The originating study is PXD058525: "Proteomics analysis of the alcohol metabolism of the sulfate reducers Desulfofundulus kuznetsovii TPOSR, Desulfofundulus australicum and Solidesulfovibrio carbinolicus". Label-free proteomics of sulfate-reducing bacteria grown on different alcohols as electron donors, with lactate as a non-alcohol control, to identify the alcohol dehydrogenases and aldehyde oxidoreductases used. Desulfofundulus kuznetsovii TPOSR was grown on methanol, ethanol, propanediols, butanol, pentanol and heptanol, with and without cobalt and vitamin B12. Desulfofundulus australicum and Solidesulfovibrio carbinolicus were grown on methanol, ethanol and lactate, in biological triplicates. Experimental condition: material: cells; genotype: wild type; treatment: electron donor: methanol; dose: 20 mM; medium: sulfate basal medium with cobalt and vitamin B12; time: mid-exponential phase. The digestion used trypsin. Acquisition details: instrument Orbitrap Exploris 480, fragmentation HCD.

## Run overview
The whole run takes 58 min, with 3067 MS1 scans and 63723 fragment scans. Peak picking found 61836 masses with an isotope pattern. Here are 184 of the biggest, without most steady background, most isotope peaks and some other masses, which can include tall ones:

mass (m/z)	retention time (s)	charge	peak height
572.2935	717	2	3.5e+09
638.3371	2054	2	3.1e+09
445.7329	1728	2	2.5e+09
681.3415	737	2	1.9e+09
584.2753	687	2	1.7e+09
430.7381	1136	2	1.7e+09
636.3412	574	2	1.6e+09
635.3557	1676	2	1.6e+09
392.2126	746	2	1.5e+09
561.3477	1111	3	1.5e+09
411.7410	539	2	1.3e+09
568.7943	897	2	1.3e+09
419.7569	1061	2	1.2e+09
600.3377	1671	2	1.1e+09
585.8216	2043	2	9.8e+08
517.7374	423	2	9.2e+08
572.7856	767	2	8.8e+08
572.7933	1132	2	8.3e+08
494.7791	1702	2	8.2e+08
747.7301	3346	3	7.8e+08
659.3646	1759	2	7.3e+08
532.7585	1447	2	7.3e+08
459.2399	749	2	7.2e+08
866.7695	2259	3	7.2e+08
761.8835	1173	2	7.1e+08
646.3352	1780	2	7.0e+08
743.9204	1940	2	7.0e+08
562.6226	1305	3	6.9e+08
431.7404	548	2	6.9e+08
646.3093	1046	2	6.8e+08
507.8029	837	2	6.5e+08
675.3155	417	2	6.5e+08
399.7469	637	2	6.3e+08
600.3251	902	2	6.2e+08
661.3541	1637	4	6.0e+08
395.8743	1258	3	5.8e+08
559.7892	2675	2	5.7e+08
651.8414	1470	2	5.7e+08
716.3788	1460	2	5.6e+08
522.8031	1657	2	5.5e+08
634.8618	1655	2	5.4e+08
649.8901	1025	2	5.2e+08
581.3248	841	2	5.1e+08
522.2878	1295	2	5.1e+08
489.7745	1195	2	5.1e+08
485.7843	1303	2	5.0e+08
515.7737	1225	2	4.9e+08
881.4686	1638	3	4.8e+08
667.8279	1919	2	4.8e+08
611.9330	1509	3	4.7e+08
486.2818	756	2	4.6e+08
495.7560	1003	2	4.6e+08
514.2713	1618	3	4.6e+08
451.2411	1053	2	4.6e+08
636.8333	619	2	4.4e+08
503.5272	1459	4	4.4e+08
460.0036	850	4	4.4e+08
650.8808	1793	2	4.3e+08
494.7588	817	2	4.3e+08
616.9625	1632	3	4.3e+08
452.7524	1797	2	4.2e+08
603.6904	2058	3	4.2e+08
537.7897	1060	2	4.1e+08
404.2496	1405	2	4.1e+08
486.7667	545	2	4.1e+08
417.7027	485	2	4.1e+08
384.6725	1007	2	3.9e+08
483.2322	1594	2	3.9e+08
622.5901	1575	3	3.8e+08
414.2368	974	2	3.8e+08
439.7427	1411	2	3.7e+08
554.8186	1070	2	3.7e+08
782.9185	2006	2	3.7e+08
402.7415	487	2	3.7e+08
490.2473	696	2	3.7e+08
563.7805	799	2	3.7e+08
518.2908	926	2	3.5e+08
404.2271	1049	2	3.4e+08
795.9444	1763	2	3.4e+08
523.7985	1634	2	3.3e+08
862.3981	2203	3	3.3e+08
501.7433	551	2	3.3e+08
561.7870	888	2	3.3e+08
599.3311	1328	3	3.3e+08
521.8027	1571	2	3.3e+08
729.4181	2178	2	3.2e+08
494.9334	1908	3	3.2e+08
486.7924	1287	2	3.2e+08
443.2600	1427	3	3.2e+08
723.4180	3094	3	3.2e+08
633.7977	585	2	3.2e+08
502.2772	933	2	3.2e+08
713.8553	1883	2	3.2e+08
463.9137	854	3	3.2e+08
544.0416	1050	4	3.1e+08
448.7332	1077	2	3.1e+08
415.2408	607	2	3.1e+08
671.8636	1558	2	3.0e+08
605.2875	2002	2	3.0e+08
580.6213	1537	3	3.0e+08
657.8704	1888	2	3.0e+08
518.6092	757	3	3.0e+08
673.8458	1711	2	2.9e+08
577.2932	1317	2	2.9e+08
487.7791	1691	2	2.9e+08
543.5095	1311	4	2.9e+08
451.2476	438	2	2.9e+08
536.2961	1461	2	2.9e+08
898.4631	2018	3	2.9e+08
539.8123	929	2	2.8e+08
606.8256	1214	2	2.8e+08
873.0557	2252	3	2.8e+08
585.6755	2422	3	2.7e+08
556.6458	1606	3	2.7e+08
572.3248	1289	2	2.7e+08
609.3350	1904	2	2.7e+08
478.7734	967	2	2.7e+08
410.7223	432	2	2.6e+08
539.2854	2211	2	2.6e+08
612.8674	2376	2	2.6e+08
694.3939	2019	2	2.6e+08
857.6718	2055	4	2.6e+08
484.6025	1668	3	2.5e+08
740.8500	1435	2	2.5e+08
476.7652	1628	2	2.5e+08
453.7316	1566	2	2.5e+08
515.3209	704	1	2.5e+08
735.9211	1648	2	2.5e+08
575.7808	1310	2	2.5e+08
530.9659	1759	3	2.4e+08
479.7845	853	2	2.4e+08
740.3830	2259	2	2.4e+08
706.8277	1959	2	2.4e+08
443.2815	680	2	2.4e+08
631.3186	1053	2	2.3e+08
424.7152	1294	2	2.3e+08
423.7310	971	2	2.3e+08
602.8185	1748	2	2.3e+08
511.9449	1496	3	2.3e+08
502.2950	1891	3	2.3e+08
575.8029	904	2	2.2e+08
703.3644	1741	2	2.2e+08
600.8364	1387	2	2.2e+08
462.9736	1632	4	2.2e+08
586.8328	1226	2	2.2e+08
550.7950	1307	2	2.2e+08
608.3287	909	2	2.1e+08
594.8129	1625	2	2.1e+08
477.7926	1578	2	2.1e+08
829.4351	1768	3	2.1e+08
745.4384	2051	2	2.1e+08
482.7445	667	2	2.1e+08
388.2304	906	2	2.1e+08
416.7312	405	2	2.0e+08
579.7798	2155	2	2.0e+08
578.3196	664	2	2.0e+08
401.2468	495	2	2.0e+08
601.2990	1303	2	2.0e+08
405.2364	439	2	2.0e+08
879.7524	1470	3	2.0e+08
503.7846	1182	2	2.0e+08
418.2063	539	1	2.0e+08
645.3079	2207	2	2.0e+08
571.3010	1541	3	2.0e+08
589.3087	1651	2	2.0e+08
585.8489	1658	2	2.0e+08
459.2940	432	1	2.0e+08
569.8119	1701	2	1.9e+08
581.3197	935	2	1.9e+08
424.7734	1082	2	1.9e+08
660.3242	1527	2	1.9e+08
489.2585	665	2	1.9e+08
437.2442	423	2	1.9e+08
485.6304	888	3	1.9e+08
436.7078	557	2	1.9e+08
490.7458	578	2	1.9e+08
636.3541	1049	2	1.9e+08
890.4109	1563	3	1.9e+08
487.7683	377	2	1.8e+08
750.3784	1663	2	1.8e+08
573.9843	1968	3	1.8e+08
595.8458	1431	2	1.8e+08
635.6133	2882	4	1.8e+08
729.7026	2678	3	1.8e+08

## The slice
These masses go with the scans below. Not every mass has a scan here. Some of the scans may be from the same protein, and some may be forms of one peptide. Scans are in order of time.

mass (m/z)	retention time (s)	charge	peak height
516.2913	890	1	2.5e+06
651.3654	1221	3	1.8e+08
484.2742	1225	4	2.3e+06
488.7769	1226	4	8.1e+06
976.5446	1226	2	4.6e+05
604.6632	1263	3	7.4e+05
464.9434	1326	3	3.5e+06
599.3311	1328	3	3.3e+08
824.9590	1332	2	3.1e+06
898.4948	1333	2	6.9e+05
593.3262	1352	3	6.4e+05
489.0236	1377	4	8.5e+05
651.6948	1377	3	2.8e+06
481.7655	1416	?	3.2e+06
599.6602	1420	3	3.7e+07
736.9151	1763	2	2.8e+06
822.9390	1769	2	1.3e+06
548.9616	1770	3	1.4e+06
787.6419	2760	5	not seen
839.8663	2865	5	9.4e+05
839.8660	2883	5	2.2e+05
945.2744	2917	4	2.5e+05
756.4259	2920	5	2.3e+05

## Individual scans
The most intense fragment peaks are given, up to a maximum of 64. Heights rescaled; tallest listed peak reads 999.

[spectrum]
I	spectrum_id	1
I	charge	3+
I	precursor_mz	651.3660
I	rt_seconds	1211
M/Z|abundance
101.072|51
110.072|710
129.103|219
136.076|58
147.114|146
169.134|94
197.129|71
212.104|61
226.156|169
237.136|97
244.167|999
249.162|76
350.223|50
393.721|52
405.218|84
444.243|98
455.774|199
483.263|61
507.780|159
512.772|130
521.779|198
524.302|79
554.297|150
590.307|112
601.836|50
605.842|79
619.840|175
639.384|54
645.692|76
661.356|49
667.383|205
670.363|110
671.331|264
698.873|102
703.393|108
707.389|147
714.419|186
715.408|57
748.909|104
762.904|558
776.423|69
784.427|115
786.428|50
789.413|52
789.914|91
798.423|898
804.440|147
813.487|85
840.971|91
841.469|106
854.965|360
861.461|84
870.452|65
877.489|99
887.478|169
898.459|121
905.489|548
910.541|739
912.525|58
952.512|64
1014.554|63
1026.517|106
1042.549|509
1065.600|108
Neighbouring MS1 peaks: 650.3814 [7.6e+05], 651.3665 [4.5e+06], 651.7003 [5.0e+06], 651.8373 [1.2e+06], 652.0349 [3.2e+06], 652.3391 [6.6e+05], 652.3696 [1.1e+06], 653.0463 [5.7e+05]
Best candidate: RFTNALTTHPVTGQALPK, confident
Source protein: Aldehyde ferredoxin oxidoreductase (C3Y92_00790, A0A4V0YQC8, Solidesulfovibrio carbinolicus)
Marked peaks: 147.114 is y1, 244.167 is y2, 714.419 is y7, 813.487 is y8, 910.541 is y9, 455.774 is y9^2, 524.302 is y10^2, 590.307 is b5, 703.393 is b6, 804.440 is b7, 905.489 is b8, 1042.549 is b9, 521.779 is b9^2, 619.840 is b11^2, 670.363 is b12^2, 698.873 is b13^2, 762.904 is b14^2, 798.423 is b15^2, 854.965 is b16^2, 129.103 is y1-18, 226.156 is y2-18, 786.428 is b7-18, 393.721 is b7-18^2, 887.478 is b8-18, 444.243 is b8-18^2, 512.772 is b9-18^2, 661.356 is b12-18^2, 789.413 is b15-18^2, 789.914 is b15-17^2, 877.489 is a8, 1014.554 is a9, 645.692 is p-17^3, 169.134 is int. PV-28, 197.129 is int. PV, 483.263 is int. PVTGQ, 554.297 is int. PVTGQA, 101.072 is imm Q, 110.072 is imm H
Probably mixed in: LYQVQPHFDR, 2+, precursor 651.84. Ions: 405.218 is b3, 671.331 is y5, 898.459 is y7, 1026.517 is y8

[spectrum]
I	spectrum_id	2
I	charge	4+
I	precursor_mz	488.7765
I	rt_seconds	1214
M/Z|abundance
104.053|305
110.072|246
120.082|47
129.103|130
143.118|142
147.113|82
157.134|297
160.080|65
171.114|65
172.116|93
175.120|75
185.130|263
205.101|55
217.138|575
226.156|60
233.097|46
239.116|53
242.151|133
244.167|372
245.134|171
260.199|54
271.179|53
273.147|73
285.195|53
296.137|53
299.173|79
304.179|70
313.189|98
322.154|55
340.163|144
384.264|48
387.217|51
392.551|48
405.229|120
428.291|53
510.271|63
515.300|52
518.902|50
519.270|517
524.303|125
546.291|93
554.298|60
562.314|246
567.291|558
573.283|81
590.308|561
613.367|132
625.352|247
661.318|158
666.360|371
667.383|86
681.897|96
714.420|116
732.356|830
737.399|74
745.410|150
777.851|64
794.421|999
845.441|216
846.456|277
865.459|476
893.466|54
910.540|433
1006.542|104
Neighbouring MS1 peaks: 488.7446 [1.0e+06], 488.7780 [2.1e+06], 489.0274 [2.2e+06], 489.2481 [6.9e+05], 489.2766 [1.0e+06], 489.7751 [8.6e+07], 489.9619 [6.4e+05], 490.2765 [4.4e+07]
Same neutral mass as scan 1, in a different charge state and at about the same time. The peaks in common include that scan's b5, y1, y2, y7, y9 and y10^2.
Best candidate: RFTNALTTHPVTGQALPK, confident
Source protein: Aldehyde ferredoxin oxidoreductase (C3Y92_00790, A0A4V0YQC8, Solidesulfovibrio carbinolicus)
Marked peaks: 147.113 is y1, 244.167 is y2, 428.291 is y4, 613.367 is y6, 714.420 is y7, 910.540 is y9, 524.303 is y10^2, 625.352 is y12^2, 681.897 is y13^2, 304.179 is b2, 405.229 is b3, 519.270 is b4, 590.308 is b5, 129.103 is y1-18, 226.156 is y2-18, 515.300 is y10-18^2, 387.217 is b3-18, 573.283 is b5-17, 846.456 is b16-17^2, 562.314 is a5, 299.173 is int. NAL, 322.154 is int. TTH-18, 340.163 is int. TTH, 554.298 is int. PVTGQA, 110.072 is imm H, 120.082 is imm F
Probably mixed in: IAGAVGFSTR, 2+, precursor 489.77. Ions: 175.120 is y1, 185.130 is b2, 242.151 is b3, 313.189 is b4, 510.271 is y4, 567.291 is y5, 666.360 is y6, 737.399 is y7, 794.421 is y8, 865.459 is y9

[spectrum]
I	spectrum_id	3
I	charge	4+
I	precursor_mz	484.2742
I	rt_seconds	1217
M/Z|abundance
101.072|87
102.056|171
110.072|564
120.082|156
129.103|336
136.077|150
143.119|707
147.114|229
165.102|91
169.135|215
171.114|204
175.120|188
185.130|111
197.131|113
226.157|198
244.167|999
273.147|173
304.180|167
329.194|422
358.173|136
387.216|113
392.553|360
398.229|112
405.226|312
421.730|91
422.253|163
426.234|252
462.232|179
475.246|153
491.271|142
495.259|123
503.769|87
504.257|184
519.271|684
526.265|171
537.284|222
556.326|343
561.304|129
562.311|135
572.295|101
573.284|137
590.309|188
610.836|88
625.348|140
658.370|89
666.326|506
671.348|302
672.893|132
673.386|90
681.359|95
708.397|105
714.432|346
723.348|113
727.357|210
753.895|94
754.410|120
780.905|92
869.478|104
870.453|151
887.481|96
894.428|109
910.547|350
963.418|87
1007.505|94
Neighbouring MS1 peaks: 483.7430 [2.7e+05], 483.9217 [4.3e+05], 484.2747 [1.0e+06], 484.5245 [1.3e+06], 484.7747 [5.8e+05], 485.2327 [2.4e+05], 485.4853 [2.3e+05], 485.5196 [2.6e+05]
Best candidate: RFTNALT[Dehydrated]THPVTGQALPK, possible; alternatively RFTNALTT[Dehydrated]HPVTGQALPK, possible
Localization is not certain.
Source protein: Aldehyde ferredoxin oxidoreductase (C3Y92_00790, A0A4V0YQC8, Solidesulfovibrio carbinolicus)
Marked peaks (best match): 147.114 is y1, 244.167 is y2, 714.432 is y7, 910.547 is y9, 672.893 is y13^2, 708.397 is y14^2, 304.180 is b2, 405.226 is b3, 519.271 is b4, 590.309 is b5, 887.481 is b8, 561.304 is b10^2, 610.836 is b11^2, 753.895 is b14^2, 129.103 is y1-18, 226.157 is y2-18, 387.216 is b3-18, 572.295 is b5-18, 573.284 is b5-17, 869.478 is b8-18, 870.453 is b8-17, 1007.505 is b9-17, 503.769 is b9-18^2, 504.257 is b9-17^2, 681.359 is b13-17^2, 780.905 is b15-17^2, 562.311 is a5, 169.135 is int. LT[Dehydrated]-28, 185.130 is int. AL, 197.131 is int. LT[Dehydrated], 358.173 is int. TGQA, 101.072 is imm Q, 110.072 is imm H, 120.082 is imm F

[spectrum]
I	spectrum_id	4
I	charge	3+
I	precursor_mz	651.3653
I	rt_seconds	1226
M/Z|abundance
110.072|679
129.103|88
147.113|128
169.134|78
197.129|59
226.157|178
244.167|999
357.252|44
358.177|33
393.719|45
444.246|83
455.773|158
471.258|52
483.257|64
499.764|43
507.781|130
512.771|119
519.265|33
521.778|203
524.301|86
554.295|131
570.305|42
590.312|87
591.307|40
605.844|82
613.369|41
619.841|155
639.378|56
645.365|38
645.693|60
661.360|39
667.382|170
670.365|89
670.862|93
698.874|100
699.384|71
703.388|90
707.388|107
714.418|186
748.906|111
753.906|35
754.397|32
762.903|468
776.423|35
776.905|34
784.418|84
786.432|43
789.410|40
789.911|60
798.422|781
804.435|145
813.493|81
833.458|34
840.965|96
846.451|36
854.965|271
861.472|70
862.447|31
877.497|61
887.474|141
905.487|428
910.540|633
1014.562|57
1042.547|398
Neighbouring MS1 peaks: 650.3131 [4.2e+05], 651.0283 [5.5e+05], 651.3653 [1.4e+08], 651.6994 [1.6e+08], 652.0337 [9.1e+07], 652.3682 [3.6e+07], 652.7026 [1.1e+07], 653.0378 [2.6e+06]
Same precursor as scan 1 and at about the same time. Shared peaks include scan 1's b16^2, y1, y2, y7, y8, y9, y9^2 and y10^2.
Best candidate: RFTNALTTHPVTGQALPK, confident
Source protein: Aldehyde ferredoxin oxidoreductase (C3Y92_00790, A0A4V0YQC8, Solidesulfovibrio carbinolicus)
Marked peaks: 147.113 is y1, 244.167 is y2, 357.252 is y3, 613.369 is y6, 714.418 is y7, 813.493 is y8, 910.540 is y9, 455.773 is y9^2, 524.301 is y10^2, 519.265 is b4, 590.312 is b5, 703.388 is b6, 804.435 is b7, 905.487 is b8, 1042.547 is b9, 521.778 is b9^2, 570.305 is b10^2, 619.841 is b11^2, 670.365 is b12^2, 698.874 is b13^2, 762.903 is b14^2, 798.422 is b15^2, 854.965 is b16^2, 129.103 is y1-18, 226.157 is y2-18, 786.432 is b7-18, 393.719 is b7-18^2, 887.474 is b8-18, 444.246 is b8-18^2, 512.771 is b9-18^2, 661.360 is b12-18^2, 754.397 is b14-17^2, 789.410 is b15-18^2, 789.911 is b15-17^2, 846.451 is b16-17^2, 877.497 is a8, 645.365 is p-18^3, 645.693 is p-17^3, 169.134 is int. PV-28, 197.129 is int. PV, 483.257 is int. PVTGQ, 554.295 is int. PVTGQA, 110.072 is imm H, 670.862 is b12^2 13C

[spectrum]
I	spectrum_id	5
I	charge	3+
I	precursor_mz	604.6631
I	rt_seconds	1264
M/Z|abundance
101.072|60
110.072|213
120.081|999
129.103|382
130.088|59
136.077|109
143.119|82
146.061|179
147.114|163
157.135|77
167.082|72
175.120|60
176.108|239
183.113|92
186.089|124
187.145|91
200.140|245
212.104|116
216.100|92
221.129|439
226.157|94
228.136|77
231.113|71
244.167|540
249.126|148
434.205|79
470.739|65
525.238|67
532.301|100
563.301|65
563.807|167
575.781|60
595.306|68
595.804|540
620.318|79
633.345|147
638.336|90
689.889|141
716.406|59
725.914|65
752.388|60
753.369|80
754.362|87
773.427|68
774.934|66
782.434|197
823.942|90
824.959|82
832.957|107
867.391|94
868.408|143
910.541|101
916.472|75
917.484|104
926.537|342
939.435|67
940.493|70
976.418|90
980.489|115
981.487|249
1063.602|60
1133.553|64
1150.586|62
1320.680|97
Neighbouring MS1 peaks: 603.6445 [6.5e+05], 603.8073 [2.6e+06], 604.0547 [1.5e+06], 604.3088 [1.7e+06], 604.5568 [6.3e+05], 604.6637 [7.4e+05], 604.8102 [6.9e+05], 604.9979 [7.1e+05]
Best candidate: FTNALTTHP[Oxidation]VTGQALPK, unlikely; alternatively FTNALTTH[Oxidation]PVTGQALPK, unlikely
Localization is not certain.
Source protein: Aldehyde ferredoxin oxidoreductase (C3Y92_00790, A0A4V0YQC8, Solidesulfovibrio carbinolicus), if the peptide is right
Marked peaks (best match): 147.114 is y1, 244.167 is y2, 926.537 is y9, 1063.602 is y10, 532.301 is y10^2, 633.345 is y12^2, 689.889 is y13^2, 782.434 is y15^2, 832.957 is y16^2, 249.126 is b2, 434.205 is b4, 129.103 is y1-18, 130.088 is y1-17, 226.157 is y2-18, 716.406 is y14-18^2, 773.427 is y15-18^2, 823.942 is y16-18^2, 231.113 is b2-18, 981.487 is b9-18, 221.129 is a2, 186.089 is int. NA, 216.100 is int. TN, 101.072 is imm Q, 110.072 is imm H, 120.081 is imm F

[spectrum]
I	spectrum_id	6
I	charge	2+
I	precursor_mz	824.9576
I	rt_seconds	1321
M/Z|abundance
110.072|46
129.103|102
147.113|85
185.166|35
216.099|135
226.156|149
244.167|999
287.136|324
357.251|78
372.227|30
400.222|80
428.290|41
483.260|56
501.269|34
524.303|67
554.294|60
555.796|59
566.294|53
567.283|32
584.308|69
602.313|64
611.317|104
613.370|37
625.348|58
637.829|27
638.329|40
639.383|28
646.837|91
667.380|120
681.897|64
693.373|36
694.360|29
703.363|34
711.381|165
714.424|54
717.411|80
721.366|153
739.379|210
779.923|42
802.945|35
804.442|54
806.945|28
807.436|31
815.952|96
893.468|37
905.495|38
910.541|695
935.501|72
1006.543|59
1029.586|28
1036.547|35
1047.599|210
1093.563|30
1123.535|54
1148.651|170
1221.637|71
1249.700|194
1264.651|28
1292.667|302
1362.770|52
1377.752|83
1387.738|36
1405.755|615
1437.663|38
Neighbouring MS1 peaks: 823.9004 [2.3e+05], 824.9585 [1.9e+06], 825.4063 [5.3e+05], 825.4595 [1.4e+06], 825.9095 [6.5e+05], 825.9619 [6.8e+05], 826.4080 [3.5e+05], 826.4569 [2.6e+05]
Against scan 4, the neutral mass is about 303.17 Da lighter. Recurring here: that scan's y1, y2, y3, y6, y7, y9 and y10^2. Moved by the same mass: that scan's b4 to 216.099 (b2 here), b5 to 287.136 (b3 here), b6 to 400.222 (b4 here), b7 to 501.269 (b5 here), b8 to 602.313 (b6 here).
Best candidate: TNALTTHPVTGQALPK, confident
Source protein: Aldehyde ferredoxin oxidoreductase (C3Y92_00790, A0A4V0YQC8, Solidesulfovibrio carbinolicus)
Marked peaks: 147.113 is y1, 244.167 is y2, 357.251 is y3, 428.290 is y4, 613.370 is y6, 714.424 is y7, 910.541 is y9, 1047.599 is y10, 524.303 is y10^2, 1148.651 is y11, 1249.700 is y12, 625.348 is y12^2, 1362.770 is y13, 681.897 is y13^2, 717.411 is y14^2, 216.099 is b2, 287.136 is b3, 400.222 is b4, 501.269 is b5, 602.313 is b6, 739.379 is b7, 935.501 is b9, 1036.547 is b10, 1093.563 is b11, 1221.637 is b12, 611.317 is b12^2, 1292.667 is b13, 646.837 is b13^2, 1405.755 is b14, 129.103 is y1-18, 226.156 is y2-18, 1029.586 is y10-18, 483.260 is b5-18, 584.308 is b6-18, 721.366 is b7-18, 637.829 is b13-18^2, 638.329 is b13-17^2, 1387.738 is b14-18, 372.227 is a4, 711.381 is a7, 1377.752 is a14, 815.952 is p-18^2, 554.294 is int. PVTGQA, 110.072 is imm H

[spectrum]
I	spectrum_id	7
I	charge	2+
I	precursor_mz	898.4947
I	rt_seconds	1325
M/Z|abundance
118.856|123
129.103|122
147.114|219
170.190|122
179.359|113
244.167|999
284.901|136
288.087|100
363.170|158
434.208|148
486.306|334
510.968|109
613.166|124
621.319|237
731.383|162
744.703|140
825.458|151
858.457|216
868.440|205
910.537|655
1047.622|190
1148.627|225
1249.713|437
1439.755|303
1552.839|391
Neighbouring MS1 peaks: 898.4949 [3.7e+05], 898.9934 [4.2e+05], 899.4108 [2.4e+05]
Compared with scan 6, the neutral mass is about 147.07 Da heavier. The two peak together, so the shorter may have broken off the longer in the ion source. Recurring here: that scan's y1, y2, y9, y10, y11 and y12. Moved by the same mass: that scan's b2 to 363.170 (b3 here), b3 to 434.208 (b4 here), b13 to 1439.755 (b14 here), b14 to 1552.839 (b15 here).
Best candidate: FTNALTTHPVTGQALPK, confident
Source protein: Aldehyde ferredoxin oxidoreductase (C3Y92_00790, A0A4V0YQC8, Solidesulfovibrio carbinolicus)
Marked peaks: 147.114 is y1, 244.167 is y2, 910.537 is y9, 1047.622 is y10, 1148.627 is y11, 1249.713 is y12, 363.170 is b3, 434.208 is b4, 1439.755 is b14, 1552.839 is b15, 825.458 is b16^2, 129.103 is y1-18, 731.383 is b7-18, 868.440 is b8-18

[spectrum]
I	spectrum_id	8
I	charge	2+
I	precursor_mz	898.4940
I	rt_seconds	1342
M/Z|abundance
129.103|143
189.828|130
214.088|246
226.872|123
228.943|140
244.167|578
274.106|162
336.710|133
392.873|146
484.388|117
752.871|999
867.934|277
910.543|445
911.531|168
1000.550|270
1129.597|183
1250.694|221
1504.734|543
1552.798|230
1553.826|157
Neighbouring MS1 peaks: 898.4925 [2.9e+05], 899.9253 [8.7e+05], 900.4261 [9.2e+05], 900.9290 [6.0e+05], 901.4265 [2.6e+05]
Relative to scan 6, the neutral mass is about 147.07 Da heavier. The two peak together, so the shorter may have broken off the longer in the ion source. Shared peaks include that scan's y2 and y9. Shifted by that mass: that scan's b14 to 1552.798 (b15 here).
Best candidate: FTNALTTHPVTGQALPK, possible
Source protein: Aldehyde ferredoxin oxidoreductase (C3Y92_00790, A0A4V0YQC8, Solidesulfovibrio carbinolicus), if the peptide is right
Marked peaks: 244.167 is y2, 910.543 is y9, 1552.798 is b15, 129.103 is y1-18

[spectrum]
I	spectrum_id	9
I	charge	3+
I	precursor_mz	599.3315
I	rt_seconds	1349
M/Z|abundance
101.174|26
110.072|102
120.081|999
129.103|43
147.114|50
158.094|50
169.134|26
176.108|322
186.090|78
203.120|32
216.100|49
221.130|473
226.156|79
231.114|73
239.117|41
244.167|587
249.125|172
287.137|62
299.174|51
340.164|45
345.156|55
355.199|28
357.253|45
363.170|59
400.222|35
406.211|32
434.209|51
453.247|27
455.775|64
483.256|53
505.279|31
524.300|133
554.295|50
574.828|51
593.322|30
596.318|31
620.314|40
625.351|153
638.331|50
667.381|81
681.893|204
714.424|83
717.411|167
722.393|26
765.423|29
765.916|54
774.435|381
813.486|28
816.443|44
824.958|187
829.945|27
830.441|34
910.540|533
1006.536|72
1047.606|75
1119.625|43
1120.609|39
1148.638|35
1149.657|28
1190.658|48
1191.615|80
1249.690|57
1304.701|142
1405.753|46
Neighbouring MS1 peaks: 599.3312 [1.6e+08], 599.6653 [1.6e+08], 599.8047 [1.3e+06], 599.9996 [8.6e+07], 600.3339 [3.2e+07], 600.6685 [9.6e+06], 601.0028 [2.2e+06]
The same neutral mass as scan 7, at another charge and at about the same time. Shared peaks include scan 7's b3, b4, y1, y2, y9, y10, y11 and y12.
Best candidate: FTNALTTHPVTGQALPK, confident
Source protein: Aldehyde ferredoxin oxidoreductase (C3Y92_00790, A0A4V0YQC8, Solidesulfovibrio carbinolicus)
Marked peaks: 147.114 is y1, 244.167 is y2, 357.253 is y3, 714.424 is y7, 813.486 is y8, 910.540 is y9, 455.775 is y9^2, 1047.606 is y10, 524.300 is y10^2, 1148.638 is y11, 574.828 is y11^2, 1249.690 is y12, 625.351 is y12^2, 681.893 is y13^2, 717.411 is y14^2, 774.435 is y15^2, 824.958 is y16^2, 249.125 is b2, 363.170 is b3, 434.209 is b4, 129.103 is y1-18, 226.156 is y2-18, 765.423 is y15-18^2, 765.916 is y15-17^2, 231.114 is b2-18, 345.156 is b3-18, 816.443 is b16-18^2, 221.130 is a2, 406.211 is a4, 593.322 is p-18^3, 158.094 is int. NA-28, 186.090 is int. NA, 216.100 is int. TN, 239.117 is int. TH, 287.137 is int. TNA, 299.174 is int. NAL, 340.164 is int. TTH, 355.199 is int. PVTG, 400.222 is int. TNAL, 453.247 is int. LTTH, 483.256 is int. PVTGQ, 554.295 is int. PVTGQA, 110.072 is imm H, 120.081 is imm F

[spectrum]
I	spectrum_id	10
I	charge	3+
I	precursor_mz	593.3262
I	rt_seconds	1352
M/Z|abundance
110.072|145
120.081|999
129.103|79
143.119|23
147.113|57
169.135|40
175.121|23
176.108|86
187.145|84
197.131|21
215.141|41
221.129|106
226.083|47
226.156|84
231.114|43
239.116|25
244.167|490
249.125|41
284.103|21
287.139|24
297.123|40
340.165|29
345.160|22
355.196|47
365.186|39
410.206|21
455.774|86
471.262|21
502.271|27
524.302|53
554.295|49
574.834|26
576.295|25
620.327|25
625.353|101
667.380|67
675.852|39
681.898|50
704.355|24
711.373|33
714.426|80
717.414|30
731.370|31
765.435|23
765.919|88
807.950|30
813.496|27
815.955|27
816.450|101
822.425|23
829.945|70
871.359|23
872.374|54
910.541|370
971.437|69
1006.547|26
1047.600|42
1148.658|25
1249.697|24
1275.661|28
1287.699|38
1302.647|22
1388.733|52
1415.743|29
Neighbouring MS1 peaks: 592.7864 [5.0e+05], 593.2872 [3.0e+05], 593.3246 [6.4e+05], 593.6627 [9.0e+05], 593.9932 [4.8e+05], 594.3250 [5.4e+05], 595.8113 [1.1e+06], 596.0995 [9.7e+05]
Best candidate: FT[Dehydrated]NALTTHPVTGQALPK, possible
Source protein: Aldehyde ferredoxin oxidoreductase (C3Y92_00790, A0A4V0YQC8, Solidesulfovibrio carbinolicus), if the peptide is right
Marked peaks: 147.113 is y1, 244.167 is y2, 714.426 is y7, 813.496 is y8, 910.541 is y9, 455.774 is y9^2, 1047.600 is y10, 524.302 is y10^2, 1148.658 is y11, 574.834 is y11^2, 1249.697 is y12, 625.353 is y12^2, 681.898 is y13^2, 717.414 is y14^2, 815.955 is y16^2, 231.114 is b2, 345.160 is b3, 731.370 is b7, 675.852 is b13^2, 711.373 is b14^2, 816.450 is b16^2, 129.103 is y1-18, 226.156 is y2-18, 765.435 is y15-18^2, 765.919 is y15-17^2, 169.135 is int. PV-28, 187.145 is int. LT-28, 197.131 is int. PV, 215.141 is int. LT, 239.116 is int. TH, 287.139 is int. TGQ, 340.165 is int. TTH, 554.295 is int. PVTGQA, 110.072 is imm H, 120.081 is imm F

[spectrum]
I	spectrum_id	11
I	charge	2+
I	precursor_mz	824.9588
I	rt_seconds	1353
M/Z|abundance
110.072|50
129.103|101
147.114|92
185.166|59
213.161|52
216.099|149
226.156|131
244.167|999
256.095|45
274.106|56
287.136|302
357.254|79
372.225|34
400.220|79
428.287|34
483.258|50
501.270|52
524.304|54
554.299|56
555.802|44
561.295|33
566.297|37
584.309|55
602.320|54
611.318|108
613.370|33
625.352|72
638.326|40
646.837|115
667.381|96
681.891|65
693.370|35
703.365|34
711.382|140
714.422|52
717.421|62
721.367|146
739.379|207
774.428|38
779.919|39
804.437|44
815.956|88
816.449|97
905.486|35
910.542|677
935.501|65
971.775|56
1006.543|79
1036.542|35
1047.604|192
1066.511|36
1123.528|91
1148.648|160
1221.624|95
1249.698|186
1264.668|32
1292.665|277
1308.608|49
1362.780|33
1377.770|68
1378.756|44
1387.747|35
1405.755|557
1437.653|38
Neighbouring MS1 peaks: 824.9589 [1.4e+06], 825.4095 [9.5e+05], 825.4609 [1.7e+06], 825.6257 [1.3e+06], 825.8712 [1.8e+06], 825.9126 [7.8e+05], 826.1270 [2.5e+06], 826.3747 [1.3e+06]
Same precursor as scan 6. Shared peaks include scan 6's y9, y10, y10^2, y11, y12, y12^2, y13 and y13^2.
Best candidate: TNALTTHPVTGQALPK, confident
Source protein: Aldehyde ferredoxin oxidoreductase (C3Y92_00790, A0A4V0YQC8, Solidesulfovibrio carbinolicus)
Marked peaks: 147.114 is y1, 244.167 is y2, 357.254 is y3, 428.287 is y4, 613.370 is y6, 714.422 is y7, 910.542 is y9, 1047.604 is y10, 524.304 is y10^2, 1148.648 is y11, 1249.698 is y12, 625.352 is y12^2, 1362.780 is y13, 681.891 is y13^2, 774.428 is y15^2, 216.099 is b2, 287.136 is b3, 400.220 is b4, 501.270 is b5, 602.320 is b6, 739.379 is b7, 935.501 is b9, 1036.542 is b10, 1221.624 is b12, 611.318 is b12^2, 1292.665 is b13, 646.837 is b13^2, 1405.755 is b14, 129.103 is y1-18, 226.156 is y2-18, 483.258 is b5-18, 584.309 is b6-18, 721.367 is b7-18, 638.326 is b13-17^2, 1387.747 is b14-18, 372.225 is a4, 711.382 is a7, 1264.668 is a13, 815.956 is p-18^2, 816.449 is p-17^2, 554.299 is int. PVTGQA, 110.072 is imm H

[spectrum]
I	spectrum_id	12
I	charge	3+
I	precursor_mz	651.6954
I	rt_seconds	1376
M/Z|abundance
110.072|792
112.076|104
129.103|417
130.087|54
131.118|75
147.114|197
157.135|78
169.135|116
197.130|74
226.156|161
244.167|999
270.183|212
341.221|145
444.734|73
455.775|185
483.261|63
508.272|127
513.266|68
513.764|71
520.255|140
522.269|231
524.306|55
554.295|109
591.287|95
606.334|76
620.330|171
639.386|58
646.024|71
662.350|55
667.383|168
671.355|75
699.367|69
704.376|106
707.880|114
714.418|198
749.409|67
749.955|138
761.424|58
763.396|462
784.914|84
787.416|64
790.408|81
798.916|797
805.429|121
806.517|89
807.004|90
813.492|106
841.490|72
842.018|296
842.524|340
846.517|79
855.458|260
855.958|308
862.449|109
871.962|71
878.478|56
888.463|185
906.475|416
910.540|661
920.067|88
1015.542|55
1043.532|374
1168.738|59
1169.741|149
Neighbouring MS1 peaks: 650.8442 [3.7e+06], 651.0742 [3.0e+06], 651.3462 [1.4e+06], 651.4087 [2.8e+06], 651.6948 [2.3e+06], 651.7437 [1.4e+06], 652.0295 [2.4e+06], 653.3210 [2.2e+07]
Relative to scan 2, this peptide measures about 0.99 Da heavier. Recurring here: scan 2's y1, y2, y7, y9 and y10^2. Moved by the same mass: scan 2's b4 to 520.255, b5 to 591.287.
Best candidate: RFTN[Deamidated]ALTTHPVTGQALPK, probable
Source protein: Aldehyde ferredoxin oxidoreductase (C3Y92_00790, A0A4V0YQC8, Solidesulfovibrio carbinolicus)
Marked peaks: 147.114 is y1, 244.167 is y2, 714.418 is y7, 813.492 is y8, 910.540 is y9, 455.775 is y9^2, 524.306 is y10^2, 520.255 is b4, 591.287 is b5, 704.376 is b6, 805.429 is b7, 906.475 is b8, 1043.532 is b9, 522.269 is b9^2, 620.330 is b11^2, 699.367 is b13^2, 763.396 is b14^2, 798.916 is b15^2, 855.458 is b16^2, 129.103 is y1-18, 130.087 is y1-17, 226.156 is y2-18, 787.416 is b7-18, 888.463 is b8-18, 444.734 is b8-18^2, 513.266 is b9-18^2, 513.764 is b9-17^2, 662.350 is b12-17^2, 790.408 is b15-17^2, 878.478 is a8, 1015.542 is a9, 646.024 is p-17^3, 169.135 is int. PV-28, 197.130 is int. PV, 483.261 is int. PVTGQ, 554.295 is int. PVTGQA, 110.072 is imm H, 855.958 is b16^2 13C

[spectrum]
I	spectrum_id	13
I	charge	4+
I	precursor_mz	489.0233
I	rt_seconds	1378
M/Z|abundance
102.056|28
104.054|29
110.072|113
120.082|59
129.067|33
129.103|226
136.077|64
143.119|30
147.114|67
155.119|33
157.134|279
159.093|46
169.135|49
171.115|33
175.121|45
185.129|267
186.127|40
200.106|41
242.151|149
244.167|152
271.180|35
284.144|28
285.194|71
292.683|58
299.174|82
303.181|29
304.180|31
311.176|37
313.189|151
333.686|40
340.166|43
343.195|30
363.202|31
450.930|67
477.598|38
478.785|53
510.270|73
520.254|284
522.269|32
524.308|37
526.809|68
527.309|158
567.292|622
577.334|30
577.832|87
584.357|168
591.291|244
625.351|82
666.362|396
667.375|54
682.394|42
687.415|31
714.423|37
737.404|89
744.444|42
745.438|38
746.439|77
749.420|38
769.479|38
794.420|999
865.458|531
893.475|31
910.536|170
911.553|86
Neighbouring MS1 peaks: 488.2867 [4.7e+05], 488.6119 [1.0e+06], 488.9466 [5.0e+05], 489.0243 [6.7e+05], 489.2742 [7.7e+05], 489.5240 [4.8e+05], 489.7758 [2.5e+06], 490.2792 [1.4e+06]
Same neutral mass as scan 12, at another charge and at about the same time. Shared peaks include that scan's b4, b5, b9^2, y1, y2, y7, y9 and y10^2.
Best candidate: RFTN[Deamidated]ALTTHPVTGQALPK, confident
Source protein: Aldehyde ferredoxin oxidoreductase (C3Y92_00790, A0A4V0YQC8, Solidesulfovibrio carbinolicus)
Marked peaks: 147.114 is y1, 244.167 is y2, 714.423 is y7, 910.536 is y9, 524.308 is y10^2, 625.351 is y12^2, 304.180 is b2, 520.254 is b4, 591.291 is b5, 522.269 is b9^2, 129.103 is y1-18, 110.072 is imm H, 120.082 is imm F

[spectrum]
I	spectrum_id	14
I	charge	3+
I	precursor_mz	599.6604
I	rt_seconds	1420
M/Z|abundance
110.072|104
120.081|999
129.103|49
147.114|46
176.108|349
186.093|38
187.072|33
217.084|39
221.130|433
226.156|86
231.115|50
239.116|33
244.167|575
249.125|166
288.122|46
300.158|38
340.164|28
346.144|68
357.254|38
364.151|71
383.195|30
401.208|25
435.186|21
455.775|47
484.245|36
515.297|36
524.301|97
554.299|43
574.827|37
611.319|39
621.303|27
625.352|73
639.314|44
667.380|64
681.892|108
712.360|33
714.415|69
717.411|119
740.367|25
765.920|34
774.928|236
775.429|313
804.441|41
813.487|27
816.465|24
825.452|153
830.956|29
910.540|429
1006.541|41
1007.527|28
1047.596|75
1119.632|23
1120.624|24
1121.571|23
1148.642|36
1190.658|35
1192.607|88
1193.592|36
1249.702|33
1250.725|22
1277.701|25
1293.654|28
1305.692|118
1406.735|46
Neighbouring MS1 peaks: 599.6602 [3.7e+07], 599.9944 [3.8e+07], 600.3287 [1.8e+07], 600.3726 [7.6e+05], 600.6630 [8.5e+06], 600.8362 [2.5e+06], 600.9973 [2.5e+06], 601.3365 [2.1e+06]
Against scan 7, this peptide measures about 0.98 Da heavier. The peaks in common include that scan's y1, y2, y9, y11 and y12. Moved by the same mass: that scan's b3 to 364.151, b4 to 435.186.
Best candidate: FTN[Deamidated]ALTTHPVTGQALPK, confident
Source protein: Aldehyde ferredoxin oxidoreductase (C3Y92_00790, A0A4V0YQC8, Solidesulfovibrio carbinolicus)
Marked peaks: 147.114 is y1, 244.167 is y2, 357.254 is y3, 714.415 is y7, 813.487 is y8, 910.540 is y9, 455.775 is y9^2, 1047.596 is y10, 524.301 is y10^2, 1148.642 is y11, 574.827 is y11^2, 1249.702 is y12, 625.352 is y12^2, 681.892 is y13^2, 717.411 is y14^2, 774.928 is y15^2, 825.452 is y16^2, 249.125 is b2, 364.151 is b3, 435.186 is b4, 129.103 is y1-18, 226.156 is y2-18, 515.297 is y10-18^2, 765.920 is y15-18^2, 231.115 is b2-18, 346.144 is b3-18, 712.360 is b14-17^2, 221.130 is a2, 187.072 is int. N[Deamidated]A, 217.084 is int. TN[Deamidated], 239.116 is int. TH, 288.122 is int. TN[Deamidated]A, 300.158 is int. N[Deamidated]AL, 340.164 is int. TTH, 554.299 is int. PVTGQA, 110.072 is imm H, 120.081 is imm F, 775.429 is y15^2 13C

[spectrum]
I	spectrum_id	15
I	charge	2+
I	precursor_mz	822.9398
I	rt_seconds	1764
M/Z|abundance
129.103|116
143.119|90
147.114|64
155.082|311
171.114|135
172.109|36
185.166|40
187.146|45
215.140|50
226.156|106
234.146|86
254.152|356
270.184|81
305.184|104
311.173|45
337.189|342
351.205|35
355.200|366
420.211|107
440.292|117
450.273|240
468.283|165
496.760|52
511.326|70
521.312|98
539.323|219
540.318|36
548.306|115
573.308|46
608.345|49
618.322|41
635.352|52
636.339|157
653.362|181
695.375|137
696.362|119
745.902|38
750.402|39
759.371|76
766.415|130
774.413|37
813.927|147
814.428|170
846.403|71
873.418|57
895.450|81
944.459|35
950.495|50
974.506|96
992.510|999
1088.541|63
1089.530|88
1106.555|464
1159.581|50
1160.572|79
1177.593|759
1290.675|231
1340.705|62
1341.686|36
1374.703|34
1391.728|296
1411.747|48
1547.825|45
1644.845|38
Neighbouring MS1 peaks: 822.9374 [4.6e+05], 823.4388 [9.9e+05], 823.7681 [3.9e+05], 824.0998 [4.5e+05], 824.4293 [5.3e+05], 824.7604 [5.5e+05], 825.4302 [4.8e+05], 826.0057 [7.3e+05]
Best candidate: PGVTIANPEAFKDASK, confident
Source protein: Aldehyde ferredoxin oxidoreductase (C3Y92_00790, A0A4V0YQC8, Solidesulfovibrio carbinolicus)
Marked peaks: 147.114 is y1, 234.146 is y2, 305.184 is y3, 420.211 is y4, 548.306 is y5, 695.375 is y6, 766.415 is y7, 895.450 is y8, 992.510 is y9, 496.760 is y9^2, 1106.555 is y10, 1177.593 is y11, 1290.675 is y12, 1391.728 is y13, 696.362 is y13^2, 745.902 is y14^2, 1547.825 is y15, 774.413 is y15^2, 155.082 is b2, 254.152 is b3, 355.200 is b4, 468.283 is b5, 539.323 is b6, 653.362 is b7, 950.495 is b10, 1340.705 is b13, 1411.747 is b14, 129.103 is y1-18, 974.506 is y9-18, 1088.541 is y10-18, 1089.530 is y10-17, 1159.581 is y11-18, 1160.572 is y11-17, 1374.703 is y13-17, 337.189 is b4-18, 450.273 is b5-18, 521.312 is b6-18, 635.352 is b7-18, 636.339 is b7-17, 226.156 is a3, 440.292 is a5, 511.326 is a6, 813.927 is p-18^2, 814.428 is p-17^2, 187.146 is int. TI-28, 215.140 is int. TI, 573.308 is int. PEAFK

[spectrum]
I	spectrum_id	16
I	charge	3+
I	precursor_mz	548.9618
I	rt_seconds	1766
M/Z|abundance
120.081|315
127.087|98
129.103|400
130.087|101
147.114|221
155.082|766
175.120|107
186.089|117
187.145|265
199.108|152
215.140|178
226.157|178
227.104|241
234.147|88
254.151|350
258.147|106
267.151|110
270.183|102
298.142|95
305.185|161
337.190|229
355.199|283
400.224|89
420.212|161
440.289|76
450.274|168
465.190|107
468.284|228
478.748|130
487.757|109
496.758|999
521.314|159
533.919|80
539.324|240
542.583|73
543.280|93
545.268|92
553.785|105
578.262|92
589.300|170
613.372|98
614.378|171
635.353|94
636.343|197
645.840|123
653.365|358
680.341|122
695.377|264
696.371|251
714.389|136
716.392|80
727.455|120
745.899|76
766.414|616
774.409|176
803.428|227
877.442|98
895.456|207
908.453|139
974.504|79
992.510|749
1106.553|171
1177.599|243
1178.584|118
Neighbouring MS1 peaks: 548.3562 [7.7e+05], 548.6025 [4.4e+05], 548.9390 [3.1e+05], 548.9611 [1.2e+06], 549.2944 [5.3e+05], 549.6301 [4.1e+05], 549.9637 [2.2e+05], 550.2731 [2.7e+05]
The same neutral mass as scan 15, at another charge and at about the same time. Recurring here: that scan's y8, y9, y9^2, y10, y11, y13^2, y14^2 and y15^2.
Best candidate: PGVTIANPEAFKDASK, confident
Source protein: Aldehyde ferredoxin oxidoreductase (C3Y92_00790, A0A4V0YQC8, Solidesulfovibrio carbinolicus)
Marked peaks: 147.114 is y1, 234.147 is y2, 305.185 is y3, 420.212 is y4, 695.377 is y6, 766.414 is y7, 895.456 is y8, 992.510 is y9, 496.758 is y9^2, 1106.553 is y10, 553.785 is y10^2, 1177.599 is y11, 589.300 is y11^2, 645.840 is y12^2, 696.371 is y13^2, 745.899 is y14^2, 774.409 is y15^2, 155.082 is b2, 254.151 is b3, 355.199 is b4, 468.284 is b5, 539.324 is b6, 653.365 is b7, 129.103 is y1-18, 130.087 is y1-17, 877.442 is y8-18, 974.504 is y9-18, 487.757 is y9-18^2, 545.268 is y10-17^2, 337.190 is b4-18, 450.274 is b5-18, 521.314 is b6-18, 635.353 is b7-18, 636.343 is b7-17, 127.087 is a2, 226.157 is a3, 440.289 is a5, 543.280 is p-17^3, 186.089 is int. AN, 187.145 is int. TI-28, 199.108 is int. PE-28, 215.140 is int. TI, 227.104 is int. PE, 258.147 is int. GVT, 298.142 is int. PEA, 400.224 is int. TIAN, 120.081 is imm F

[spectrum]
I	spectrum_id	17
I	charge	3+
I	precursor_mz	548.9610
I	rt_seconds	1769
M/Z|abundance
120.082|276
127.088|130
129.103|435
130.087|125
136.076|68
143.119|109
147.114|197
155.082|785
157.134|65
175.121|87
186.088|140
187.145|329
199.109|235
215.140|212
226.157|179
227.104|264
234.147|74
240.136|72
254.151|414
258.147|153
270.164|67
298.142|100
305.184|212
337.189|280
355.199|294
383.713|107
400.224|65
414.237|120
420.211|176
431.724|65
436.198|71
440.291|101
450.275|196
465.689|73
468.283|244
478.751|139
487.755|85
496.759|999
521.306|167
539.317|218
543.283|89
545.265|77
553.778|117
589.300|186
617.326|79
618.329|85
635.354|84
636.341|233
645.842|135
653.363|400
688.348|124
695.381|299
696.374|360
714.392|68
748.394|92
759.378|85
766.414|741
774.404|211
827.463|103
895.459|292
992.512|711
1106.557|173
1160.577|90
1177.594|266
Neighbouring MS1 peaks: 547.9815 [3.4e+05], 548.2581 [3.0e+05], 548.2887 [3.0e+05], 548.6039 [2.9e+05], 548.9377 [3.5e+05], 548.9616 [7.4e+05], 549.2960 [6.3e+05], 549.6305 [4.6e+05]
The same precursor as scan 16 and at about the same time. Recurring here: that scan's y9^2, y10, y10^2, y11, y11^2, y12^2, y13^2 and y15^2.
Best candidate: PGVTIANPEAFKDASK, confident
Source protein: Aldehyde ferredoxin oxidoreductase (C3Y92_00790, A0A4V0YQC8, Solidesulfovibrio carbinolicus)
Marked peaks: 147.114 is y1, 234.147 is y2, 305.184 is y3, 420.211 is y4, 695.381 is y6, 766.414 is y7, 383.713 is y7^2, 895.459 is y8, 992.512 is y9, 496.759 is y9^2, 1106.557 is y10, 553.778 is y10^2, 1177.594 is y11, 589.300 is y11^2, 645.842 is y12^2, 696.374 is y13^2, 774.404 is y15^2, 155.082 is b2, 254.151 is b3, 355.199 is b4, 468.283 is b5, 539.317 is b6, 653.363 is b7, 129.103 is y1-18, 130.087 is y1-17, 748.394 is y7-18, 487.755 is y9-18^2, 545.265 is y10-17^2, 1160.577 is y11-17, 337.189 is b4-18, 450.275 is b5-18, 521.306 is b6-18, 635.354 is b7-18, 636.341 is b7-17, 127.088 is a2, 226.157 is a3, 440.291 is a5, 543.283 is p-17^3, 186.088 is int. AN, 187.145 is int. TI-28, 199.109 is int. PE-28, 215.140 is int. TI, 227.104 is int. PE, 240.136 is int. GVT-18, 258.147 is int. GVT, 298.142 is int. PEA, 400.224 is int. TIAN, 120.082 is imm F

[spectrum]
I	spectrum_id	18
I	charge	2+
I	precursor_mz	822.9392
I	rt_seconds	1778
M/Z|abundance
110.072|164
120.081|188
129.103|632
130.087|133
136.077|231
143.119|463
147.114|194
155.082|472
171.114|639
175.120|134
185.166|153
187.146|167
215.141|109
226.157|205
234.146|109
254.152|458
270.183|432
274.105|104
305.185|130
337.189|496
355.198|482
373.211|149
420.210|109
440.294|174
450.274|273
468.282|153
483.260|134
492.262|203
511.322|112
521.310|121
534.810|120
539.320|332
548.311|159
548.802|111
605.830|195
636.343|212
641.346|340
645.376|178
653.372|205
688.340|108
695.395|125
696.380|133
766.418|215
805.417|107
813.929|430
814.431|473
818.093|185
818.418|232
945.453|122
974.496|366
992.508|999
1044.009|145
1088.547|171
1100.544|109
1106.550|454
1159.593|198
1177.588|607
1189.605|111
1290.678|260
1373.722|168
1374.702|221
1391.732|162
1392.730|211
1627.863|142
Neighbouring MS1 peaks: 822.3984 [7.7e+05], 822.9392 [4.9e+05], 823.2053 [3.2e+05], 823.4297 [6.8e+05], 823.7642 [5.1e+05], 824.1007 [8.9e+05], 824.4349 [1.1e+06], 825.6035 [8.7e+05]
The same neutral mass as scan 16, at another charge and at about the same time. The peaks in common include scan 16's y2, y3, y4, y7, y9, y10, y11 and y13^2.
Best candidate: PGVTIANPEAFKDASK, confident
Source protein: Aldehyde ferredoxin oxidoreductase (C3Y92_00790, A0A4V0YQC8, Solidesulfovibrio carbinolicus)
Marked peaks: 147.114 is y1, 234.146 is y2, 305.185 is y3, 420.210 is y4, 548.311 is y5, 766.418 is y7, 992.508 is y9, 1106.550 is y10, 1177.588 is y11, 1290.678 is y12, 1391.732 is y13, 696.380 is y13^2, 155.082 is b2, 254.152 is b3, 355.198 is b4, 468.282 is b5, 539.320 is b6, 653.372 is b7, 129.103 is y1-18, 130.087 is y1-17, 974.496 is y9-18, 1088.547 is y10-18, 1159.593 is y11-18, 1373.722 is y13-18, 1374.702 is y13-17, 337.189 is b4-18, 450.274 is b5-18, 521.310 is b6-18, 636.343 is b7-17, 226.157 is a3, 813.929 is p-18^2, 814.431 is p-17^2, 187.146 is int. TI-28, 215.141 is int. TI, 274.105 is int. DAS, 120.081 is imm F, 1392.730 is y13 13C

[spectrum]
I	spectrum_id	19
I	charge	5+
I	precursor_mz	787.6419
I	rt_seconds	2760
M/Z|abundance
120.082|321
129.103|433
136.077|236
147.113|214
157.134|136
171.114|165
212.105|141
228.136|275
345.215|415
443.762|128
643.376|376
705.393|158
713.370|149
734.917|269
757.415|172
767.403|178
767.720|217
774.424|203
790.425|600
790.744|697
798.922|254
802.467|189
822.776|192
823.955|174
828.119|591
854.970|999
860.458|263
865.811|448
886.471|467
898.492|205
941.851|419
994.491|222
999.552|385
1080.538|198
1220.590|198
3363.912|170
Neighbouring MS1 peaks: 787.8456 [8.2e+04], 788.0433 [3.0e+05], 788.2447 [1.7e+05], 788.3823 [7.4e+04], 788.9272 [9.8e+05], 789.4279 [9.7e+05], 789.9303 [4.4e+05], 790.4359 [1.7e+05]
Best candidate: RFTNALTTHPVTGQALPKYGTNILINILNEAGGLPTK, probable
Source protein: Aldehyde ferredoxin oxidoreductase (C3Y92_00790, A0A4V0YQC8, Solidesulfovibrio carbinolicus)
Marked peaks: 147.113 is y1, 345.215 is y3, 643.376 is y7, 886.471 is y9, 999.552 is y10, 854.970 is b16^2, 790.425 is b22^3, 828.119 is b23^3, 865.811 is b24^3, 129.103 is y1-18, 171.114 is int. GL, 228.136 is int. NI, 120.082 is imm F, 136.077 is imm Y

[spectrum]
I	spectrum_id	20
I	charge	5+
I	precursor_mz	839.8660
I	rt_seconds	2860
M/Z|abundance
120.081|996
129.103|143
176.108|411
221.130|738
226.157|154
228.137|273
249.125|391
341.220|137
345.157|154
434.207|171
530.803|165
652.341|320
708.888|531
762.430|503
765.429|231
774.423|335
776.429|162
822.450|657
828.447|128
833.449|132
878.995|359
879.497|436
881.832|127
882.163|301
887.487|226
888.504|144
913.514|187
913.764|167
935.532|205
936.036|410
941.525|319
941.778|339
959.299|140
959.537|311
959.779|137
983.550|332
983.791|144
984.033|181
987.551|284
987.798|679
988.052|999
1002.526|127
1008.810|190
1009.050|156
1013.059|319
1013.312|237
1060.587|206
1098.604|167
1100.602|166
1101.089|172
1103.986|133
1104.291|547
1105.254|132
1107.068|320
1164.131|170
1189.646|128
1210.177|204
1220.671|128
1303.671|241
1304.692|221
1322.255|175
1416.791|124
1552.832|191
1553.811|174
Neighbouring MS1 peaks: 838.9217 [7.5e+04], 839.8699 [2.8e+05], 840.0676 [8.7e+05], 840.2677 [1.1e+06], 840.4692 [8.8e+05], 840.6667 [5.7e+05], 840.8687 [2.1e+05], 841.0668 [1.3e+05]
Best candidate: FTNALTTHPVTGQALPKYGTNILINILNEAGGLPTKNFR, probable
Source protein: Aldehyde ferredoxin oxidoreductase (C3Y92_00790, A0A4V0YQC8, Solidesulfovibrio carbinolicus)
Marked peaks: 762.430 is y6, 1060.587 is y10, 530.803 is y10^2, 1189.646 is y11, 1303.671 is y12, 652.341 is y12^2, 1416.791 is y13, 708.888 is y13^2, 765.429 is y14^2, 822.450 is y15^2, 878.995 is y16^2, 935.532 is y17^2, 1322.255 is y24^2, 881.832 is y24^3, 249.125 is b2, 434.207 is b4, 1552.832 is b15, 1107.068 is b21^2, 983.550 is y18-17^2, 345.157 is b3-18, 221.130 is a2, 226.157 is int. PK, 228.137 is int. NI, 341.220 is int. NIL, 120.081 is imm F, 879.497 is y16^2 13C, 882.163 is y24^3 13C, 936.036 is y17^2 13C

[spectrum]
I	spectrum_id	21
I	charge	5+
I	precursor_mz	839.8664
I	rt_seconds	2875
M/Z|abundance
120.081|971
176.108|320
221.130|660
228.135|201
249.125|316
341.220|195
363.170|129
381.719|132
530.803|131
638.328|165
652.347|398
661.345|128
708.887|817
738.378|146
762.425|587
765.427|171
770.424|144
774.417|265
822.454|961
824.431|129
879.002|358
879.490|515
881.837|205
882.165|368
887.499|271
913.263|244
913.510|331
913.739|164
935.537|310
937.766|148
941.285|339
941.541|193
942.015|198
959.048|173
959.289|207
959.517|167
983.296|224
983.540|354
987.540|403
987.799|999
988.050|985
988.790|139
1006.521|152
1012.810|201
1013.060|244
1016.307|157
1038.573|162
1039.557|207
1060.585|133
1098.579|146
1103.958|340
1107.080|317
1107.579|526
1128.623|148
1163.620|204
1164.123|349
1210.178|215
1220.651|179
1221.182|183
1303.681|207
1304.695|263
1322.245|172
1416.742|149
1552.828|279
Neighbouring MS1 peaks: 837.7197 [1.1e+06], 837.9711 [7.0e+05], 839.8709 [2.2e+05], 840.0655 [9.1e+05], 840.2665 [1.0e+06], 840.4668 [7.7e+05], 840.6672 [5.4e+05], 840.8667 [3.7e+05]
The same precursor as scan 20 and at about the same time. Recurring here: that scan's y12^2, y13^2, y14^2, y15^2, y16^2, y17^2, y24^2 and y24^3.
Best candidate: FTNALTTHPVTGQALPKYGTNILINILNEAGGLPTKNFR, probable
Source protein: Aldehyde ferredoxin oxidoreductase (C3Y92_00790, A0A4V0YQC8, Solidesulfovibrio carbinolicus)
Marked peaks: 762.425 is y6, 381.719 is y6^2, 1060.585 is y10, 530.803 is y10^2, 1303.681 is y12, 652.347 is y12^2, 708.887 is y13^2, 765.427 is y14^2, 822.454 is y15^2, 879.002 is y16^2, 935.537 is y17^2, 1322.245 is y24^2, 881.837 is y24^3, 1038.573 is y29^3, 1103.958 is y31^3, 249.125 is b2, 363.170 is b3, 1552.828 is b15, 1107.080 is b21^2, 738.378 is b21^3, 1163.620 is b22^2, 1098.579 is b21-17^2, 221.130 is a2, 228.135 is int. NI, 341.220 is int. NIL, 120.081 is imm F, 882.165 is y24^3 13C, 1107.579 is b21^2 13C, 1164.123 is b22^2 13C, 1304.695 is y12 13C

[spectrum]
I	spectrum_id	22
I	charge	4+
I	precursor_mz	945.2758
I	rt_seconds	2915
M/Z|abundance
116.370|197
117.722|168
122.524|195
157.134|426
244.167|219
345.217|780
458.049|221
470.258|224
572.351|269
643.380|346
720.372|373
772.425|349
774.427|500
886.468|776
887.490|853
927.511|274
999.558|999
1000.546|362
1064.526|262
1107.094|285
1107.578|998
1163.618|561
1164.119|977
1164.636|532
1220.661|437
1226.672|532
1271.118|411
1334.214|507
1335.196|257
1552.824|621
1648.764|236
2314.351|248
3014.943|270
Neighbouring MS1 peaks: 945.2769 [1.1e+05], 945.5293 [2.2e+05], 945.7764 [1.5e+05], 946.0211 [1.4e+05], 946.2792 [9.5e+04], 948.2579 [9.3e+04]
Relative to scan 19, the neutral mass is about 156.10 Da lighter. Recurring here: that scan's y3, y7, y9 and y10.
Best candidate: FTNALTTHPVTGQALPKYGTNILINILNEAGGLPTK, probable
Source protein: Aldehyde ferredoxin oxidoreductase (C3Y92_00790, A0A4V0YQC8, Solidesulfovibrio carbinolicus)
Marked peaks: 345.217 is y3, 572.351 is y6, 643.380 is y7, 772.425 is y8, 886.468 is y9, 999.558 is y10, 1226.672 is y12, 720.372 is b14^2, 1552.824 is b15, 1163.618 is b22^2, 1164.119 is b22^2 13C

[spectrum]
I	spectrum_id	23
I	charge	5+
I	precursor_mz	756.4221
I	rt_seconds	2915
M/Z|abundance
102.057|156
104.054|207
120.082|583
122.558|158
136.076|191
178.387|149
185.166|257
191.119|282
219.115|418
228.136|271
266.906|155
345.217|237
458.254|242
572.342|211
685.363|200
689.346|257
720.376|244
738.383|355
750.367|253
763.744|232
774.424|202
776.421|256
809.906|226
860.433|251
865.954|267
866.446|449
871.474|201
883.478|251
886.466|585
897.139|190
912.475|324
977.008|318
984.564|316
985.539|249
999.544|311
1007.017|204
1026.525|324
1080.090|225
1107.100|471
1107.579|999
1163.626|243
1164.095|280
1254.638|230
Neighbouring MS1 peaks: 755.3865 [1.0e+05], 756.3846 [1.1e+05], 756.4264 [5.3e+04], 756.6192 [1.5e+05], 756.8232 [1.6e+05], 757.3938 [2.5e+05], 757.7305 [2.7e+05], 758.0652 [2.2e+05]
Same neutral mass as scan 22, at another charge and at about the same time. Shared peaks include scan 22's b14^2, b22^2, y3, y6, y9 and y10.
Best candidate: FTNALTTHPVTGQALPKYGTNILINILNEAGGLPTK, possible
Source protein: Aldehyde ferredoxin oxidoreductase (C3Y92_00790, A0A4V0YQC8, Solidesulfovibrio carbinolicus), if the peptide is right
Marked peaks: 345.217 is y3, 572.342 is y6, 886.466 is y9, 999.544 is y10, 720.376 is b14^2, 738.383 is b21^3, 1163.626 is b22^2, 1107.579 is b32^3, 228.136 is int. GGL, 102.057 is imm E, 120.082 is imm F, 136.076 is imm Y

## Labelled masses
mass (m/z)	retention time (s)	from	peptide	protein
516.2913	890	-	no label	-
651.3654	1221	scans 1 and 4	RFTNALTTHPVTGQALPK	Aldehyde ferredoxin oxidoreductase (A0A4V0YQC8)
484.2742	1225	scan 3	RFTNALT[Dehydrated]THPVTGQALPK (site uncertain)	Aldehyde ferredoxin oxidoreductase (A0A4V0YQC8)
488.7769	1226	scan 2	RFTNALTTHPVTGQALPK	Aldehyde ferredoxin oxidoreductase (A0A4V0YQC8)
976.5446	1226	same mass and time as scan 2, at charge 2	RFTNALTTHPVTGQALPK	Aldehyde ferredoxin oxidoreductase (A0A4V0YQC8)
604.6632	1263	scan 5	FTNALTTHP[Oxidation]VTGQALPK (only a guess)	Aldehyde ferredoxin oxidoreductase (A0A4V0YQC8), if the peptide is right
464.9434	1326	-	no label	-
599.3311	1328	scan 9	FTNALTTHPVTGQALPK	Aldehyde ferredoxin oxidoreductase (A0A4V0YQC8)
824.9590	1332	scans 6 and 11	TNALTTHPVTGQALPK	Aldehyde ferredoxin oxidoreductase (A0A4V0YQC8)
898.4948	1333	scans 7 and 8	FTNALTTHPVTGQALPK	Aldehyde ferredoxin oxidoreductase (A0A4V0YQC8)
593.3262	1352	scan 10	FT[Dehydrated]NALTTHPVTGQALPK (only a guess)	Aldehyde ferredoxin oxidoreductase (A0A4V0YQC8), if the peptide is right
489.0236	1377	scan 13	RFTN[Deamidated]ALTTHPVTGQALPK	Aldehyde ferredoxin oxidoreductase (A0A4V0YQC8)
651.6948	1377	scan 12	RFTN[Deamidated]ALTTHPVTGQALPK	Aldehyde ferredoxin oxidoreductase (A0A4V0YQC8)
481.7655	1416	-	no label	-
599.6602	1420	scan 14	FTN[Deamidated]ALTTHPVTGQALPK	Aldehyde ferredoxin oxidoreductase (A0A4V0YQC8)
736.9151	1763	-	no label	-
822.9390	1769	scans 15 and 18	PGVTIANPEAFKDASK	Aldehyde ferredoxin oxidoreductase (A0A4V0YQC8)
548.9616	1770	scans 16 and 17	PGVTIANPEAFKDASK	Aldehyde ferredoxin oxidoreductase (A0A4V0YQC8)
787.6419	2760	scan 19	RFTNALTTHPVTGQALPKYGTNILINILNEAGGLPTK	Aldehyde ferredoxin oxidoreductase (A0A4V0YQC8)
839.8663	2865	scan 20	FTNALTTHPVTGQALPKYGTNILINILNEAGGLPTKNFR	Aldehyde ferredoxin oxidoreductase (A0A4V0YQC8)
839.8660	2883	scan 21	FTNALTTHPVTGQALPKYGTNILINILNEAGGLPTKNFR	Aldehyde ferredoxin oxidoreductase (A0A4V0YQC8)
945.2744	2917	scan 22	FTNALTTHPVTGQALPKYGTNILINILNEAGGLPTK	Aldehyde ferredoxin oxidoreductase (A0A4V0YQC8)
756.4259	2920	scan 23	FTNALTTHPVTGQALPKYGTNILINILNEAGGLPTK (uncertain)	Aldehyde ferredoxin oxidoreductase (A0A4V0YQC8), if the peptide is right

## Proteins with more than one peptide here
- Scans 1, 2, 3, 4, 6, 7, 9, 11, 12, 13, 14, 15, 16, 17, 18, 19, 20, 21 and 22: 7 peptides of Aldehyde ferredoxin oxidoreductase (C3Y92_00790, A0A4V0YQC8, Solidesulfovibrio carbinolicus). These scans cover residues 209-264 of its 575 residues. Scans 5, 8, 10 and 23 may belong here too.